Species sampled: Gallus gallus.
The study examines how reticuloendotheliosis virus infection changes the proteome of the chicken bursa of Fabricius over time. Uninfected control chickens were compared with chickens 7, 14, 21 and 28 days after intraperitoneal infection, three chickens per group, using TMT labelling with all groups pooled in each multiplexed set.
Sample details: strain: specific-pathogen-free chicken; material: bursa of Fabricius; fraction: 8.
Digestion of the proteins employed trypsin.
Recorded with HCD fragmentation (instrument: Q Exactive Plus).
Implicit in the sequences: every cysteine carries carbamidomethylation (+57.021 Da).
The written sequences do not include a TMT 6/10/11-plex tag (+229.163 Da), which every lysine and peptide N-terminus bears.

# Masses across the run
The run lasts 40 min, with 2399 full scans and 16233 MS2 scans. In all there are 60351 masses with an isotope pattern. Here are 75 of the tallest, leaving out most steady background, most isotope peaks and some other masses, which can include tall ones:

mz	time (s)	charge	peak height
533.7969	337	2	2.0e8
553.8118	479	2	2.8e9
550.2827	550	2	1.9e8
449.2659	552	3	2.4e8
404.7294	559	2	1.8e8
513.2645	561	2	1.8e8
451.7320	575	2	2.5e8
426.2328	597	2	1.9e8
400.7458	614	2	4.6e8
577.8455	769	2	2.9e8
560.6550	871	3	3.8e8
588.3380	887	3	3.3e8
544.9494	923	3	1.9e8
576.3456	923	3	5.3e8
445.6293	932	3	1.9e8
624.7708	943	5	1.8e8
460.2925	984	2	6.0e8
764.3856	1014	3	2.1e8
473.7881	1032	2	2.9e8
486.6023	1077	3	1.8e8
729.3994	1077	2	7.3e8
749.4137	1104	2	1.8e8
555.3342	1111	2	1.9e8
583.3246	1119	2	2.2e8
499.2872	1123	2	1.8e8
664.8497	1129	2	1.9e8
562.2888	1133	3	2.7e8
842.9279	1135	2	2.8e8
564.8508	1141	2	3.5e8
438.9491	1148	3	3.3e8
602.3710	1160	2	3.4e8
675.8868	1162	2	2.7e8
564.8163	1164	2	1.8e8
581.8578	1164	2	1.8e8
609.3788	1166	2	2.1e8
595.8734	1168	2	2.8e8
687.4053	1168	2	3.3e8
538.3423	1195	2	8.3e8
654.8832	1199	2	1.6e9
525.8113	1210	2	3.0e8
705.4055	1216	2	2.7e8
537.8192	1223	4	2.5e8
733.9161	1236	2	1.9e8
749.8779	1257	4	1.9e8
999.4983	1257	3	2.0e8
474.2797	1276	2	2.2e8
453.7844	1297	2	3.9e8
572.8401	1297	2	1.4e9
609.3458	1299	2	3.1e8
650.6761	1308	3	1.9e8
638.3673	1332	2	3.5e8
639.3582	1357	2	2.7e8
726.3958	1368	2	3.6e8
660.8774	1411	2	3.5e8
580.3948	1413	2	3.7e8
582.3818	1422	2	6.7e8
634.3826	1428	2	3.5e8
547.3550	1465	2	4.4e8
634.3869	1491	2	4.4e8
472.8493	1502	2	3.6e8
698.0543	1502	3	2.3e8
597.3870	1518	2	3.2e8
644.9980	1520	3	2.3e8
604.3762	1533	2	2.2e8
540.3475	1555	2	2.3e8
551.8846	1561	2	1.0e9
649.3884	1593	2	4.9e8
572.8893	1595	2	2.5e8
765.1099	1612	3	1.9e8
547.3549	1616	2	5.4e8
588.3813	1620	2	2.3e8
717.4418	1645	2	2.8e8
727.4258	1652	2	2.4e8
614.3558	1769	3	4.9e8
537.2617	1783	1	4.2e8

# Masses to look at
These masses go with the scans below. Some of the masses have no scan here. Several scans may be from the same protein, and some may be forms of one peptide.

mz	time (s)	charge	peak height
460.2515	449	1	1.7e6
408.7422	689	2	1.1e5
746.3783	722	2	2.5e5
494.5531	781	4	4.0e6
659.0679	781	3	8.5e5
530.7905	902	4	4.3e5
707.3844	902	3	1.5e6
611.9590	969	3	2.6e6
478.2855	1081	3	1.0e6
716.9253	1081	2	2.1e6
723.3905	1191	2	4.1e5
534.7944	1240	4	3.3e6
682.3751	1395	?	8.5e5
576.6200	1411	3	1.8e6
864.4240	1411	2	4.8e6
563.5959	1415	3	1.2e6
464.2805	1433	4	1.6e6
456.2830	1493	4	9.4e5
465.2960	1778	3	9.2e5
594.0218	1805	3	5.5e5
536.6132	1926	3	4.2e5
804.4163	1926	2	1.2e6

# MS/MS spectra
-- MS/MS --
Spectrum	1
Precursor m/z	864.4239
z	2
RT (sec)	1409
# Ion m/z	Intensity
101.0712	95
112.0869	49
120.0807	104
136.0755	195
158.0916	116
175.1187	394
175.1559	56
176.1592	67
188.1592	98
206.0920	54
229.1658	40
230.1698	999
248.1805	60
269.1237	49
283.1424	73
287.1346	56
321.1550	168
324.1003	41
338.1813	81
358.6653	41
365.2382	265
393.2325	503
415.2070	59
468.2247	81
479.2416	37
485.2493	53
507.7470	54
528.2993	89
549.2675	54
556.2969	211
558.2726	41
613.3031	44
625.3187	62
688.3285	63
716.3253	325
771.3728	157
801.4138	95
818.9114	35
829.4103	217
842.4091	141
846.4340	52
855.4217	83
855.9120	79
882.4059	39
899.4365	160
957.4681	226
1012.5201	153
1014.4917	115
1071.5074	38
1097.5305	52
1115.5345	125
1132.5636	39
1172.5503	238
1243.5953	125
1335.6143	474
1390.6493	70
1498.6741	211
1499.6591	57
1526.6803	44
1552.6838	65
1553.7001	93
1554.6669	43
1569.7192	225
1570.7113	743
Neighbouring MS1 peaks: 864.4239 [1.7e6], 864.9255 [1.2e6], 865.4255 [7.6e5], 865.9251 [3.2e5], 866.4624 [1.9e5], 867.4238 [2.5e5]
Interpretation: YYCLQGTQFYR
Match confidence: confident
Protein: Hemopexin (A0A8V0X997)
Annotation:
101.07,imm(Q)
112.09,imm(R-NH3)
120.08,imm(F)
136.08,imm(Y)
158.09,y1-NH3
175.12,y1
230.17,tag ion
269.12,QGT-H2O internal
287.13,QGT internal
321.16,y2-NH3
324.10,YC internal
338.18,y2
365.24,a1
393.23,b1
468.22,y3-NH3
485.25,y3
528.30,a2
556.30,b2
613.30,y4
688.33,a3
716.33,b3
771.37,y6
801.41,a4
829.41,b4
855.42,prec-H2O^2
855.91,prec-NH3^2
882.41,y7-NH3
899.44,y7
957.47,b5
1012.52,y8
1014.49,b6
1097.53,b7-H2O
1115.53,b7
1172.55,y9
1243.60,b8
1335.61,y10

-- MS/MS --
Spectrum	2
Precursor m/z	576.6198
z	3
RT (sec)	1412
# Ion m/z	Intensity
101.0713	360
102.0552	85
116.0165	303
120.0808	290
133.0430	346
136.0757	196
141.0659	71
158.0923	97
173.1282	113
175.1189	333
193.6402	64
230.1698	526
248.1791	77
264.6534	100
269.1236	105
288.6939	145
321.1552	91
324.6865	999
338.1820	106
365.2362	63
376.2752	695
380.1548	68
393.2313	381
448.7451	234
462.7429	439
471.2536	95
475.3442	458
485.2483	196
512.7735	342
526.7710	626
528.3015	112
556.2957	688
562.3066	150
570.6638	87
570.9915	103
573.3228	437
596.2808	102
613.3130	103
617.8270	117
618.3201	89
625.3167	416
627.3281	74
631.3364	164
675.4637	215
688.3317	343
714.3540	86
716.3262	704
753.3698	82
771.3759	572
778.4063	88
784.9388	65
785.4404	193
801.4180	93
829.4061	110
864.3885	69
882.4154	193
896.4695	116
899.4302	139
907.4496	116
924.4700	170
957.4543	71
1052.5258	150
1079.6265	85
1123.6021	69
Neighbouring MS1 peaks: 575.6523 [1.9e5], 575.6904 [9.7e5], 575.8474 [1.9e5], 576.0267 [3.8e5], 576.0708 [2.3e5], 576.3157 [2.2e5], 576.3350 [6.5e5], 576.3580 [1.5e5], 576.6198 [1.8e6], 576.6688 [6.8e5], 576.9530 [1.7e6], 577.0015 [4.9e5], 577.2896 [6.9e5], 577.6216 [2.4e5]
Same neutral mass as scan 1, at another charge and at about the same time. The peaks in common include scan 1's b4, b5, y1, y2, y3, y4, y6 and y7.
Interpretation: YYCLQGTQFYR
Match confidence: confident
Protein: Hemopexin (A0A8V0X997)
Annotation:
101.07,imm(Q)
120.08,imm(F)
133.04,imm(C(cam))
136.08,imm(Y)
158.09,y1-NH3
175.12,y1
230.17,tag ion
321.16,y2-NH3
338.18,y2
365.24,a1
393.23,b1
485.25,y3
528.30,a2
556.30,b2
596.28,y4-NH3
613.31,y4
688.33,a3
714.35,y5
716.33,b3
753.37,y6-H2O
771.38,y6
801.42,a4
829.41,b4
882.42,y7-NH3
899.43,y7
957.45,b5

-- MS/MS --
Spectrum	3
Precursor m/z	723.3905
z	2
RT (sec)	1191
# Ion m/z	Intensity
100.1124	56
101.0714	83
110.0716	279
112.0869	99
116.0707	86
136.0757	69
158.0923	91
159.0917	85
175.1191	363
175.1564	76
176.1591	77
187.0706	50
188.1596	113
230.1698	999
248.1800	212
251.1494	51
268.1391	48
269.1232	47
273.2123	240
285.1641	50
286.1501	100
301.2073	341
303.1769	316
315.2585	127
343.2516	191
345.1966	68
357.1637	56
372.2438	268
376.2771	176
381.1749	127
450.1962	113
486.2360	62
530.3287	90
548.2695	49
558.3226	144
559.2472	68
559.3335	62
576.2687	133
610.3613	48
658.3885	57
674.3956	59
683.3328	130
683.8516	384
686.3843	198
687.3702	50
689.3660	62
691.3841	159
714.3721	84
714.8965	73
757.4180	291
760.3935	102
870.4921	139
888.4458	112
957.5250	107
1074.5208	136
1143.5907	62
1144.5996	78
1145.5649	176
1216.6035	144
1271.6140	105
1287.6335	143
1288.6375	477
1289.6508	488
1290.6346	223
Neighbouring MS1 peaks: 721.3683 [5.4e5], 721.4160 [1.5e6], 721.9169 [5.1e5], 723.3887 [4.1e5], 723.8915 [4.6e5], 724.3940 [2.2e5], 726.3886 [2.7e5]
Interpretation: AAWQALSGEQR
Match confidence: confident
Protein: Nnf1 protein (Nnf1/PMF1, Q1T767)
Annotation:
101.07,imm(Q)
112.09,imm(R-NH3)
158.09,y1-NH3
159.09,imm(W)
175.12,y1
230.17,tag ion
273.21,a1
285.16,y2-H2O
286.15,y2-NH3
301.21,b1
303.18,y2
372.24,b2
530.33,a3
558.32,b3
559.25,y5-NH3
576.27,y5
658.39,a4
686.38,b4
689.37,y6
714.37,prec-H2O^2
757.42,b5
760.39,y7
870.49,b6
888.45,y8
957.53,b7
1074.52,y9
1143.59,b9
1144.60,b9 isotope
1145.56,y10

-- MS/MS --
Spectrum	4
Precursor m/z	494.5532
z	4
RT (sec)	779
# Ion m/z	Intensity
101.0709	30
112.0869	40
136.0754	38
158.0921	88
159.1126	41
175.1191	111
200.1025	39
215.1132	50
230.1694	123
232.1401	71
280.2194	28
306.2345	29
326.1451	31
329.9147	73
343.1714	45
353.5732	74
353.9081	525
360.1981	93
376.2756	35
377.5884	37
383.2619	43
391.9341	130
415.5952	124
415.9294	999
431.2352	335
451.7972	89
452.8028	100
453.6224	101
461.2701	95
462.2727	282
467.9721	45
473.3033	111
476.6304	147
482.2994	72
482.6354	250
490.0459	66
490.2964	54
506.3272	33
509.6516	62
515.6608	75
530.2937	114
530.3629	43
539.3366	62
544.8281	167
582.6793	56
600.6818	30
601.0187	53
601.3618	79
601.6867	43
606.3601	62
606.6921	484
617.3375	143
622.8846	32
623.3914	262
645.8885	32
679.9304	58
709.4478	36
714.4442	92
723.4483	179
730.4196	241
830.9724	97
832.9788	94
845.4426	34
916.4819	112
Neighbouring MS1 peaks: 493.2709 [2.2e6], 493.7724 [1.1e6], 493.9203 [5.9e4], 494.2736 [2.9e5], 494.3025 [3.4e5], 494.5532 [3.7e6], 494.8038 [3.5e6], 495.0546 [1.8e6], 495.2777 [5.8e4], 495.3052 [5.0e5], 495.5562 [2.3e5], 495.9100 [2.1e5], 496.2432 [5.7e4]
Interpretation: KKDADLSVAQGR
Match confidence: confident
Protein: Lamin-B2 (LMNB2, P14732)
Annotation:
101.07,imm(Q)
112.09,imm(R-NH3)
158.09,y1-NH3
175.12,y1
200.10,AQ internal
215.11,y2-NH3
230.17,tag ion
232.14,y2
343.17,y3-NH3
353.91,b3^3
360.20,y3
377.59,b4^3
415.93,b5^3
431.24,y4
453.62,b6^3
482.64,b7^3
490.05,prec-H2O^4
490.30,prec-NH3^4
515.66,b8^3
530.36,b3^2
539.34,b9^3
617.34,y6
623.39,b5^2
679.93,b6^2
714.44,b7-H2O^2
723.45,b7^2
730.42,y7
845.44,y8
916.48,y9

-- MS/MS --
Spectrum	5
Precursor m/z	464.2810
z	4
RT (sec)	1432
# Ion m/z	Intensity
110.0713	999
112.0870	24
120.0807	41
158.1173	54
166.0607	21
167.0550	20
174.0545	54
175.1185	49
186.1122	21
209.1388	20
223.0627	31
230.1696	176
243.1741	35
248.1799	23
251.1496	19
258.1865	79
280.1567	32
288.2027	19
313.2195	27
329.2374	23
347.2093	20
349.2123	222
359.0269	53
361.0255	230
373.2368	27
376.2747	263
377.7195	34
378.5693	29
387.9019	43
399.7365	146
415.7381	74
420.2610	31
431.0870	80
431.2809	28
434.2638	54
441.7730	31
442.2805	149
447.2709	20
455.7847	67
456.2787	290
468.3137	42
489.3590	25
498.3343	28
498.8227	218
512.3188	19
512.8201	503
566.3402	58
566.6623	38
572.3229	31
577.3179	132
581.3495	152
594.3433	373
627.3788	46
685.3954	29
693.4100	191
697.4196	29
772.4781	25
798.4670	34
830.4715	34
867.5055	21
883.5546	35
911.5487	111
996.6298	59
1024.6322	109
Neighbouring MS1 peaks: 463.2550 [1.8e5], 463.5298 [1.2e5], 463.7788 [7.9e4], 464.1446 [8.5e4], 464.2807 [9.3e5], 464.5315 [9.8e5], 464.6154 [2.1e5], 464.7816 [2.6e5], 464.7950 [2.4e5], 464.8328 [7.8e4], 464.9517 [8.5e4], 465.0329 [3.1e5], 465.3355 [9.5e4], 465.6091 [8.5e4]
Interpretation: VRPDTIIHVW[Dioxidation]K
Match confidence: probable
Protein: Beta-hexosaminidase (RCJMB04_30g17, Q5ZI46)
Annotation:
110.07,imm(H)
112.09,imm(R-NH3)
230.17,tag ion
243.17,b2^2
251.15,IH internal
329.24,b1
347.21,y3^2
349.21,b4^2
376.27,y1
387.90,b8^3
399.74,b5^2
415.74,y4^2
447.27,b6-H2O^2
456.28,b6^2
468.31,b2-NH3
512.82,b7^2
577.32,y2-NH3
581.35,b8^2
594.34,y2
693.41,y3
697.42,b4
798.47,b5
830.47,y4
883.55,a6
911.55,b6
1024.63,b7

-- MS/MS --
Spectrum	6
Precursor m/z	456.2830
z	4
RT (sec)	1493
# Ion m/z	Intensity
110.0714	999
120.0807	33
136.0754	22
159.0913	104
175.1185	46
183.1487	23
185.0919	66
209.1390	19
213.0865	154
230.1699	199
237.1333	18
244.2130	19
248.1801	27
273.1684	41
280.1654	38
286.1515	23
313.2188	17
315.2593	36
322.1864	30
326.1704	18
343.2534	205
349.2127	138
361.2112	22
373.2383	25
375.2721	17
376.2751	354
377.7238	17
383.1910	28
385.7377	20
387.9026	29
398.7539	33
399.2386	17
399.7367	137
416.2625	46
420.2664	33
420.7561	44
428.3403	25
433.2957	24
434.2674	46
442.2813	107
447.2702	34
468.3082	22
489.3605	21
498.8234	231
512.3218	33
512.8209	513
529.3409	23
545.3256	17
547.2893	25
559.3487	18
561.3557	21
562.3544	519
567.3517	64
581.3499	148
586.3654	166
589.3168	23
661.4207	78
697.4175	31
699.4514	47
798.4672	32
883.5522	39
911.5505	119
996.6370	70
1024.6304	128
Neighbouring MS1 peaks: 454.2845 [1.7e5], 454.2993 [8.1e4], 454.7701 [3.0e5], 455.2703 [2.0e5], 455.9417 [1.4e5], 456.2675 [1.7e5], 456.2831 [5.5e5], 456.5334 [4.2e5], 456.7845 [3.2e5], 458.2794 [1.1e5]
Relative to scan 5, this peptide measures about 31.99 Da lighter. Shared peaks include scan 5's b5, b5^2, b6, b7, b7^2, b8^2, b8^3 and y1. Shifted by that mass: scan 5's y2 to 562.35, y3 to 661.42.
Interpretation: VRPDTIIHVWK
Match confidence: confident
Protein: Beta-hexosaminidase (RCJMB04_30g17, Q5ZI46)
Annotation:
110.07,imm(H)
159.09,imm(W)
185.09,PD-CO internal
209.14,HV-CO internal
213.09,PD internal
230.17,tag ion
237.13,HV internal
273.17,y2-NH3^2
349.21,b4^2
376.28,y1
387.90,b8^3
399.74,b5^2
447.27,b6-H2O^2
468.31,b2-NH3
512.82,b7^2
545.33,y2-NH3
562.35,y2
581.35,b8^2
661.42,y3
697.42,b4
798.47,b5
883.55,a6
911.55,b6
996.64,a7
1024.63,b7

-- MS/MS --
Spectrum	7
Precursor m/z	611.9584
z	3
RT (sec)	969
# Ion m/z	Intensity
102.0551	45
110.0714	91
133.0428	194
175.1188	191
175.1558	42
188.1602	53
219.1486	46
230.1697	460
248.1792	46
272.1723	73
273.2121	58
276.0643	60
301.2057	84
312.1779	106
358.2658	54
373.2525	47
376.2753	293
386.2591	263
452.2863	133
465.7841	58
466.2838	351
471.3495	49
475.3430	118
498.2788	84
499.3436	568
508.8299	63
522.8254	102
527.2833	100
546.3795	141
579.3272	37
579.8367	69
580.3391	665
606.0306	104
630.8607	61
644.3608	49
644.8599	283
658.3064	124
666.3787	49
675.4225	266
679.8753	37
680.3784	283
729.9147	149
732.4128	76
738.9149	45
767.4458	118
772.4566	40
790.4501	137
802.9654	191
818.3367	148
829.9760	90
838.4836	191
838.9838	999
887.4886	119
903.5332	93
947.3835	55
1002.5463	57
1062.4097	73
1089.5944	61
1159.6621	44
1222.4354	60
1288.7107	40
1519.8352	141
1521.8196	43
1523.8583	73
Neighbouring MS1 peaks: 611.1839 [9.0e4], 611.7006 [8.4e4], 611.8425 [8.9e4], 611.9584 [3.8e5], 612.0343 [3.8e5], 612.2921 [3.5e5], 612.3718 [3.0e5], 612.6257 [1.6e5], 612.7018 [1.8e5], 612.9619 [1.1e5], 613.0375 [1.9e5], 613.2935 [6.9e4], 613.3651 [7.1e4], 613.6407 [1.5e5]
Interpretation: GVLICDECCSVHR
Match confidence: confident
Protein: G protein-coupled receptor kinase interacting ArfGAP 1 (GIT1, A0A8V1ANE2)
Annotation:
102.06,imm(E)
110.07,imm(H)
133.04,imm(C(cam))
175.12,y1
230.17,tag ion
312.18,y2
358.27,a2
386.26,b2
471.35,a3
498.28,y4
499.34,b3
658.31,y5
772.46,b5
818.34,y6
887.49,b6
947.38,y7
1062.41,y8
1222.44,y9
Apparently also in the isolation window: ASKGEIDEAVK, 3+, precursor 612.03. Ions: y1 376.28, y2 475.34, y3 546.38, y4 675.42, y5 790.45, y6 903.53, y8 1089.59, b8 1288.71

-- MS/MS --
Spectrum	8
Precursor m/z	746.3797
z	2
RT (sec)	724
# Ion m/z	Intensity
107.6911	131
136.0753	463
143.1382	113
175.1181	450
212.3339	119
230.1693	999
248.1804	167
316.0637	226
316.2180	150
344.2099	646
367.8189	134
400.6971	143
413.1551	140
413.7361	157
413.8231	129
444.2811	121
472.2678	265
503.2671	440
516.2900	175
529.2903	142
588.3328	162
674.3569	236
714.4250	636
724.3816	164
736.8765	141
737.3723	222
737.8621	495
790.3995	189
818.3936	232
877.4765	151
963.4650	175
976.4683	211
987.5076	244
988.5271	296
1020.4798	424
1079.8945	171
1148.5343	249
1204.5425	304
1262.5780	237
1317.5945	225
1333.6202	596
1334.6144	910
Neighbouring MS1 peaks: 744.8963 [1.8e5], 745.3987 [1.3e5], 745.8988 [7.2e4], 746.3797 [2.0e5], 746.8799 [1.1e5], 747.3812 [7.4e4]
Interpretation: NQGSW[Oxidation]GTGGNIR
Match confidence: likely
Protein: Lamin-B2 (LMNB2, P14732), if the peptide is right
Annotation:
175.12,y1
230.17,tag ion
316.22,a1
344.21,b1
444.28,a2
472.27,b2
516.29,y5
529.29,b3
674.36,y7
737.37,prec-H2O^2
737.86,prec-NH3^2
790.40,a5
818.39,b5
963.47,y9
976.47,b7
1020.48,y10
1148.53,y11
1204.54,b10

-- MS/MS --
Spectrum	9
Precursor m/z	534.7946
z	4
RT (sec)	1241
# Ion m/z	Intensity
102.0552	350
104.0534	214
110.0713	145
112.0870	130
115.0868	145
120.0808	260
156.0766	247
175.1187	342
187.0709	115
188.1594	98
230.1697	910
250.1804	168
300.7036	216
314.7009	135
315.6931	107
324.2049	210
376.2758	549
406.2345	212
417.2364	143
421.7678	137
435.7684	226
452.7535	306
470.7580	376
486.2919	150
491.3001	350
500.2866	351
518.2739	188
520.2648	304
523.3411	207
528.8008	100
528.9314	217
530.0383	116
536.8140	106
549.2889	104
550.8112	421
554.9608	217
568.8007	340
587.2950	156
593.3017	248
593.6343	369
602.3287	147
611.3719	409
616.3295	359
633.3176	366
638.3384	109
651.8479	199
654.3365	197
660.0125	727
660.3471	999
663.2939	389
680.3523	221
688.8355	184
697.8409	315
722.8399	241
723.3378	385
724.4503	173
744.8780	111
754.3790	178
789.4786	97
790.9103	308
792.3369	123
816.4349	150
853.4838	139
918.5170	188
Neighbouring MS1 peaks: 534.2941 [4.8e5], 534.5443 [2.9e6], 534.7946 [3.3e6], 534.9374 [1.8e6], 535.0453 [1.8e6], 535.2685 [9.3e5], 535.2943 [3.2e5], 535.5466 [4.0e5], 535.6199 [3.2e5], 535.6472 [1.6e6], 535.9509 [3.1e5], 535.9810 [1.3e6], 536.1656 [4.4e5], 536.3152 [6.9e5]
Interpretation: IRELEETMAGERDK picked at isotope +1
Match confidence: confident
Protein: a variant or close relative of Lamin-B2 (LMNB2, P14732)
Annotation:
102.06,imm(E)
104.05,imm(M)
112.09,imm(R-NH3)
187.07,GE internal
230.17,tag ion
250.18,b2^2
314.70,b3^2
315.69,y3-NH3^2
324.20,y3^2
376.28,y1
417.24,y5^2
435.77,b5^2
452.75,y6^2
491.30,y2
500.29,b6^2
518.27,y7^2
530.04,prec-H2O^4
550.81,b7^2
568.80,y8^2
587.30,b13^3
611.37,b3-NH3
616.33,b8^2
633.32,y9^2
651.85,b9^2
680.35,b10^2
688.84,y10-H2O^2
697.84,y10^2
724.45,b4-NH3
744.88,b11^2
754.38,y11^2
816.43,y5-NH3
853.48,b5-NH3

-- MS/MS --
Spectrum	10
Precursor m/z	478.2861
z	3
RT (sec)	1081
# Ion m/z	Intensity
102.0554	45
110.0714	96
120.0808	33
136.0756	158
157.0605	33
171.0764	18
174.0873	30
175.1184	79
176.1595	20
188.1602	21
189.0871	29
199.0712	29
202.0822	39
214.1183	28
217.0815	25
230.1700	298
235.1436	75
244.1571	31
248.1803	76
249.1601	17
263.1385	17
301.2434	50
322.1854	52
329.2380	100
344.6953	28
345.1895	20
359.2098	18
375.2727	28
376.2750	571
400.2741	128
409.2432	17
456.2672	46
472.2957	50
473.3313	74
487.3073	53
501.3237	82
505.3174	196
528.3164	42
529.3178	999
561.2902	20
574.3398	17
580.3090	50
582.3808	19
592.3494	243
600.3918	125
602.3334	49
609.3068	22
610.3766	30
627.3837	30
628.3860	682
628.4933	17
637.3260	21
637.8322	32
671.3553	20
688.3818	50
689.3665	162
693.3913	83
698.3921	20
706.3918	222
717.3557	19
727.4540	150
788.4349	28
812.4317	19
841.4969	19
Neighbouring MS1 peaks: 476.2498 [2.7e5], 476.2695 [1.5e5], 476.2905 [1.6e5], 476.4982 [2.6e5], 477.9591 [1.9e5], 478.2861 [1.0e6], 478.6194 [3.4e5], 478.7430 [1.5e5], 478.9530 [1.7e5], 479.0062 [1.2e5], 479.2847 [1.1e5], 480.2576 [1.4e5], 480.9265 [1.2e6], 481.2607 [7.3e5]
Interpretation: VAEVVNSEK
Match confidence: confident
Protein: DOCKER domain-containing protein (A0A8V0ZWD6)
Annotation:
102.06,imm(E)
174.09,NS-CO internal
189.09,SE-CO internal
199.07,SE-H2O internal
202.08,NS internal
214.12,VN internal
217.08,SE internal
230.17,tag ion
244.16,y2-H2O^2
301.24,a1
329.24,b1
344.70,y4-H2O^2
345.19,y4-NH3^2
376.28,y1
400.27,b2
487.31,y2-H2O
501.32,a3
505.32,y2
529.32,b3
574.34,y3-H2O
592.35,y3
600.39,a4
610.38,b4-H2O
628.39,b4
688.38,y4-H2O
689.37,y4-NH3
706.39,y4
727.45,b5
788.43,y5-NH3
841.50,b6

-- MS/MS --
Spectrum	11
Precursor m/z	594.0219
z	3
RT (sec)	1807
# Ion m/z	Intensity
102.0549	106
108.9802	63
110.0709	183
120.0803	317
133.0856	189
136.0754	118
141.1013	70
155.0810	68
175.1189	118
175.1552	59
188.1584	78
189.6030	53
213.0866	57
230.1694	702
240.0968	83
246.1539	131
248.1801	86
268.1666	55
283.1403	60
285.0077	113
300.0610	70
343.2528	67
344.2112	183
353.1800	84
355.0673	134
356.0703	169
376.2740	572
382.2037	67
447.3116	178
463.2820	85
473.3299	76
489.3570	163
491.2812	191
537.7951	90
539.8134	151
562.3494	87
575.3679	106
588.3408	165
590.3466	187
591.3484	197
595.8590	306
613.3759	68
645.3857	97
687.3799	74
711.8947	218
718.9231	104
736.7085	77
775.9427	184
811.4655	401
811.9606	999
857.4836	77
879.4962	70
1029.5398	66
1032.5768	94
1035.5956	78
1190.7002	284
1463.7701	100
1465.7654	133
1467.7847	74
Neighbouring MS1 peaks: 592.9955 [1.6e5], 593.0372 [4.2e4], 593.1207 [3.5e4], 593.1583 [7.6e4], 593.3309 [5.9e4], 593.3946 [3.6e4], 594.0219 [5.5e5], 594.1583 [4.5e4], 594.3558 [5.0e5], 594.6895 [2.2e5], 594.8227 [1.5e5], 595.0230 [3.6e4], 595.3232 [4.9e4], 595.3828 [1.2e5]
Interpretation: none found

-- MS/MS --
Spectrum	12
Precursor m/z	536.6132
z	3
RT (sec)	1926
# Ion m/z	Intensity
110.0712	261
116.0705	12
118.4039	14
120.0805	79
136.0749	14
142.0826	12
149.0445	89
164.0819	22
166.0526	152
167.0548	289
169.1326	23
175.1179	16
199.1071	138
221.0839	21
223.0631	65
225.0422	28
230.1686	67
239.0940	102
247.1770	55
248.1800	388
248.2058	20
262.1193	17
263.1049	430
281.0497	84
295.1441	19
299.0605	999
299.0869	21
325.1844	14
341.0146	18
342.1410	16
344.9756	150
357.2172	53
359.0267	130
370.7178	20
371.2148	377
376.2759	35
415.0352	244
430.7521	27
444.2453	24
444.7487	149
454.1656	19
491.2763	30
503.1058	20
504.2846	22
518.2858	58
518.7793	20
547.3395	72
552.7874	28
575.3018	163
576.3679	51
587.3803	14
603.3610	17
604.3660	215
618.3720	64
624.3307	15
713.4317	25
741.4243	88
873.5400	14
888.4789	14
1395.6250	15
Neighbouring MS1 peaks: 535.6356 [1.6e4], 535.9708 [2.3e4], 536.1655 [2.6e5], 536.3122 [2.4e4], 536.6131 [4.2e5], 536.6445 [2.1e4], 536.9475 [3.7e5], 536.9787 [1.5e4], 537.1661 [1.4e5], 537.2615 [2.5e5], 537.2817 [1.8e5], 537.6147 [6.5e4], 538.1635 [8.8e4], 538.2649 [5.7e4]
Interpretation: FGGLHFFNPVPM[Oxidation]
Match confidence: confident
Protein: Hydroxyacyl-coenzyme A dehydrogenase, mitochondrial (HADH, A0A8V0XIM8)
Annotation:
110.07,imm(H)
120.08,imm(F)
166.05,y1
199.11,y2-CH4SO
230.17,tag ion
263.10,y2
371.21,b5^2
444.75,b6^2
491.28,b3
518.29,b7^2
575.30,b8^2
576.37,a4
604.37,b4
713.43,a5
741.42,b5
888.48,b6

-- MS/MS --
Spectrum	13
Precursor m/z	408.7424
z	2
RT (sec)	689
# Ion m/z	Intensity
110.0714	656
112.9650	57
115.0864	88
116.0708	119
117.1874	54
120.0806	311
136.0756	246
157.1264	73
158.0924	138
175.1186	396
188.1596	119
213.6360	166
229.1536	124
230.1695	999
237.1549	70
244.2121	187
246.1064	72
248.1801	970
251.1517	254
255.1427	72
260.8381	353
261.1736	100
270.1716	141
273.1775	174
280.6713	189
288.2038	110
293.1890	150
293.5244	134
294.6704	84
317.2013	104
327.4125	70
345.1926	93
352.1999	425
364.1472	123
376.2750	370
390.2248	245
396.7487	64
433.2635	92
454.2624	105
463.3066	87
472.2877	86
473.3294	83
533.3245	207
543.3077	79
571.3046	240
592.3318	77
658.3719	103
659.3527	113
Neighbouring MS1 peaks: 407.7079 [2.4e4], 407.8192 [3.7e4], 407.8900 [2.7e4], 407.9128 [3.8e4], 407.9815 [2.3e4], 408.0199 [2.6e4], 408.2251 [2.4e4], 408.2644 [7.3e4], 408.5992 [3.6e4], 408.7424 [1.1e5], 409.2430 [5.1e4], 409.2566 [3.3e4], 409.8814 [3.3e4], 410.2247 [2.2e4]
Interpretation: not identified

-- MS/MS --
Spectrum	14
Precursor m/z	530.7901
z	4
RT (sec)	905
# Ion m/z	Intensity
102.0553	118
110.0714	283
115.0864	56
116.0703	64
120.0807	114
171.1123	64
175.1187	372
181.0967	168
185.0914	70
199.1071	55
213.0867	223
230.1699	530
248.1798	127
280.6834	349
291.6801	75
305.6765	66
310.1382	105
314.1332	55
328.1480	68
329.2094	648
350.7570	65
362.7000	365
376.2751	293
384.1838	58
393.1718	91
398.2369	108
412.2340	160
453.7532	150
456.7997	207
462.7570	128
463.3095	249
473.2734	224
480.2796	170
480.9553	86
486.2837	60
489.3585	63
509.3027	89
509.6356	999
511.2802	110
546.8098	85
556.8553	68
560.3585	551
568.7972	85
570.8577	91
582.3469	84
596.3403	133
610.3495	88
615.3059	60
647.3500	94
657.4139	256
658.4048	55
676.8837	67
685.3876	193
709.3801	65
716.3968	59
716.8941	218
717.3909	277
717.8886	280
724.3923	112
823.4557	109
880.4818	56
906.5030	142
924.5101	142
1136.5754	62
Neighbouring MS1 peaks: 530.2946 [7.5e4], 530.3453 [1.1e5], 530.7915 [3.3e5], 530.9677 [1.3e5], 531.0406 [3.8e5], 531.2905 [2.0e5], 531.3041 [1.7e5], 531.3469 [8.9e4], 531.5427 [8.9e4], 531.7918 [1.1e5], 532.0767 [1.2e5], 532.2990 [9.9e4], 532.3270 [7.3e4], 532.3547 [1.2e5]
Interpretation: SHGVNVTPDPTEPPSK
Match confidence: confident
Protein: Nicotinamide riboside kinase 2 (NMRK2, A0A8V1A5Q1)
Annotation:
102.06,imm(E)
110.07,imm(H)
171.11,TP-CO internal
181.10,TP-H2O internal
185.09,PS internal
199.11,TP internal
213.09,PD internal
230.17,tag ion
280.68,y3^2
305.68,b4^2
310.14,PDP internal
314.13,TPD internal
328.15,PTE internal
329.21,y4^2
362.70,b5^2
376.28,y1
412.23,b6^2
453.75,b7-H2O^2
462.76,b7^2
463.31,y2
511.28,b3
560.36,y3
568.80,b9^2
610.35,b4
657.41,y4
724.39,b5
823.46,b6
906.50,b7-H2O
924.51,b7

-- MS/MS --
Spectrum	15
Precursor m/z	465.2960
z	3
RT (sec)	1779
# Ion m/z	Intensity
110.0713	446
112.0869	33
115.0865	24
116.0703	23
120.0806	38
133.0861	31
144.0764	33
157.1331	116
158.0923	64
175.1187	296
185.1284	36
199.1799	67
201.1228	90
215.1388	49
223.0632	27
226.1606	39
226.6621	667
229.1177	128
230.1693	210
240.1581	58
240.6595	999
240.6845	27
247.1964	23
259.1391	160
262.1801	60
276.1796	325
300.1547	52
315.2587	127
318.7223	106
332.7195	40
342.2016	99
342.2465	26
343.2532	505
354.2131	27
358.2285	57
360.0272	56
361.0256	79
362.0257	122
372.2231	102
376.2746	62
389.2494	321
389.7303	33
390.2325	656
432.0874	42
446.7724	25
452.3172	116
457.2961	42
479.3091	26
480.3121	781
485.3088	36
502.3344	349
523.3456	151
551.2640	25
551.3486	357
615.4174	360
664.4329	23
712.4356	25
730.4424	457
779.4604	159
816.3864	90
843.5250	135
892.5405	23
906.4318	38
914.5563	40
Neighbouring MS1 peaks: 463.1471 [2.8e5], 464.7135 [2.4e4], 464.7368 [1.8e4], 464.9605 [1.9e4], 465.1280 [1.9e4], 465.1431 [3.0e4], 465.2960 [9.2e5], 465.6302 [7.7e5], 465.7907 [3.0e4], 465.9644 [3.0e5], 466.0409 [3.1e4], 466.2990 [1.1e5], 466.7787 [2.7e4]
Interpretation: LHALDLLLTR
Match confidence: confident
Protein: Chromatin-remodeling ATPase INO80 (INO80, A0A8V0ZPN6)
Annotation:
110.07,imm(H)
112.09,imm(R-NH3)
157.13,AL-CO internal
158.09,y1-NH3
175.12,y1
185.13,AL internal
201.12,LD-CO internal
215.14,LT internal
229.12,LD internal
230.17,tag ion
240.66,b2^2
259.14,y2-NH3
276.18,b3^2
300.15,ALD internal
315.26,a1
332.72,b4^2
342.20,LDL internal
343.25,b1
372.22,y3-NH3
389.25,y3
390.23,b5^2
446.77,b6^2
452.32,a2
480.31,b2
485.31,y4-NH3
502.33,y4
551.35,b3
615.42,y5
664.43,b4
712.44,y6-H2O
730.44,y6
779.46,b5
843.53,y7
892.54,b6
914.56,y8

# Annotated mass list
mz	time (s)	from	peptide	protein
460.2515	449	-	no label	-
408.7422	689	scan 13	no label	-
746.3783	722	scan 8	NQGSW[Oxidation]GTGGNIR (uncertain)	LMNB2, if the peptide is right
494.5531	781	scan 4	KKDADLSVAQGR	LMNB2
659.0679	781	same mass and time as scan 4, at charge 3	KKDADLSVAQGR	LMNB2
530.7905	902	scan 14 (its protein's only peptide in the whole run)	SHGVNVTPDPTEPPSK	NMRK2 (rests on one peptide)
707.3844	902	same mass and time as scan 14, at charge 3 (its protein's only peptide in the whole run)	SHGVNVTPDPTEPPSK	NMRK2 (rests on one peptide)
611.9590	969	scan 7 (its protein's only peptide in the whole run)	GVLICDECCSVHR	GIT1 (rests on one peptide)
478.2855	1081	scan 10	VAEVVNSEK	DOCKER domain-containing protein (A0A8V0ZWD6)
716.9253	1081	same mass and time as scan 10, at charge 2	VAEVVNSEK	DOCKER domain-containing protein (A0A8V0ZWD6)
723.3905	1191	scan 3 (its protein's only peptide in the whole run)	AAWQALSGEQR	Nnf1/PMF1 (rests on one peptide)
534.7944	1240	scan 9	IRELEETMAGERDK picked at isotope +1	a variant or close relative of LMNB2
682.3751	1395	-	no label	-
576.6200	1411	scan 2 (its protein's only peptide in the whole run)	YYCLQGTQFYR	Hemopexin (A0A8V0X997) (rests on one peptide)
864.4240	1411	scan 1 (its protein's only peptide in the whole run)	YYCLQGTQFYR	Hemopexin (A0A8V0X997) (rests on one peptide)
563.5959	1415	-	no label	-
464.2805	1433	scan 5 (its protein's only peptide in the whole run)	VRPDTIIHVW[Dioxidation]K	Beta-hexosaminidase (Q5ZI46) (rests on one peptide)
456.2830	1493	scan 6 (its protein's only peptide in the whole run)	VRPDTIIHVWK	Beta-hexosaminidase (Q5ZI46) (rests on one peptide)
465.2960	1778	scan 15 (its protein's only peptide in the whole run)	LHALDLLLTR	INO80 (rests on one peptide)
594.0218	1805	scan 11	no label	-
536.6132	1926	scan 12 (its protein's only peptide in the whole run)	FGGLHFFNPVPM[Oxidation]	HADH (rests on one peptide)
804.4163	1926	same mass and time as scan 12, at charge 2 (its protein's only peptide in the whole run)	FGGLHFFNPVPM[Oxidation]	HADH (rests on one peptide)

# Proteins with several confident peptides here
- Scans 4 and 9: 2 peptides of Lamin-B2 (LMNB2, P14732) or of its close relatives. Scan 8 may belong here too.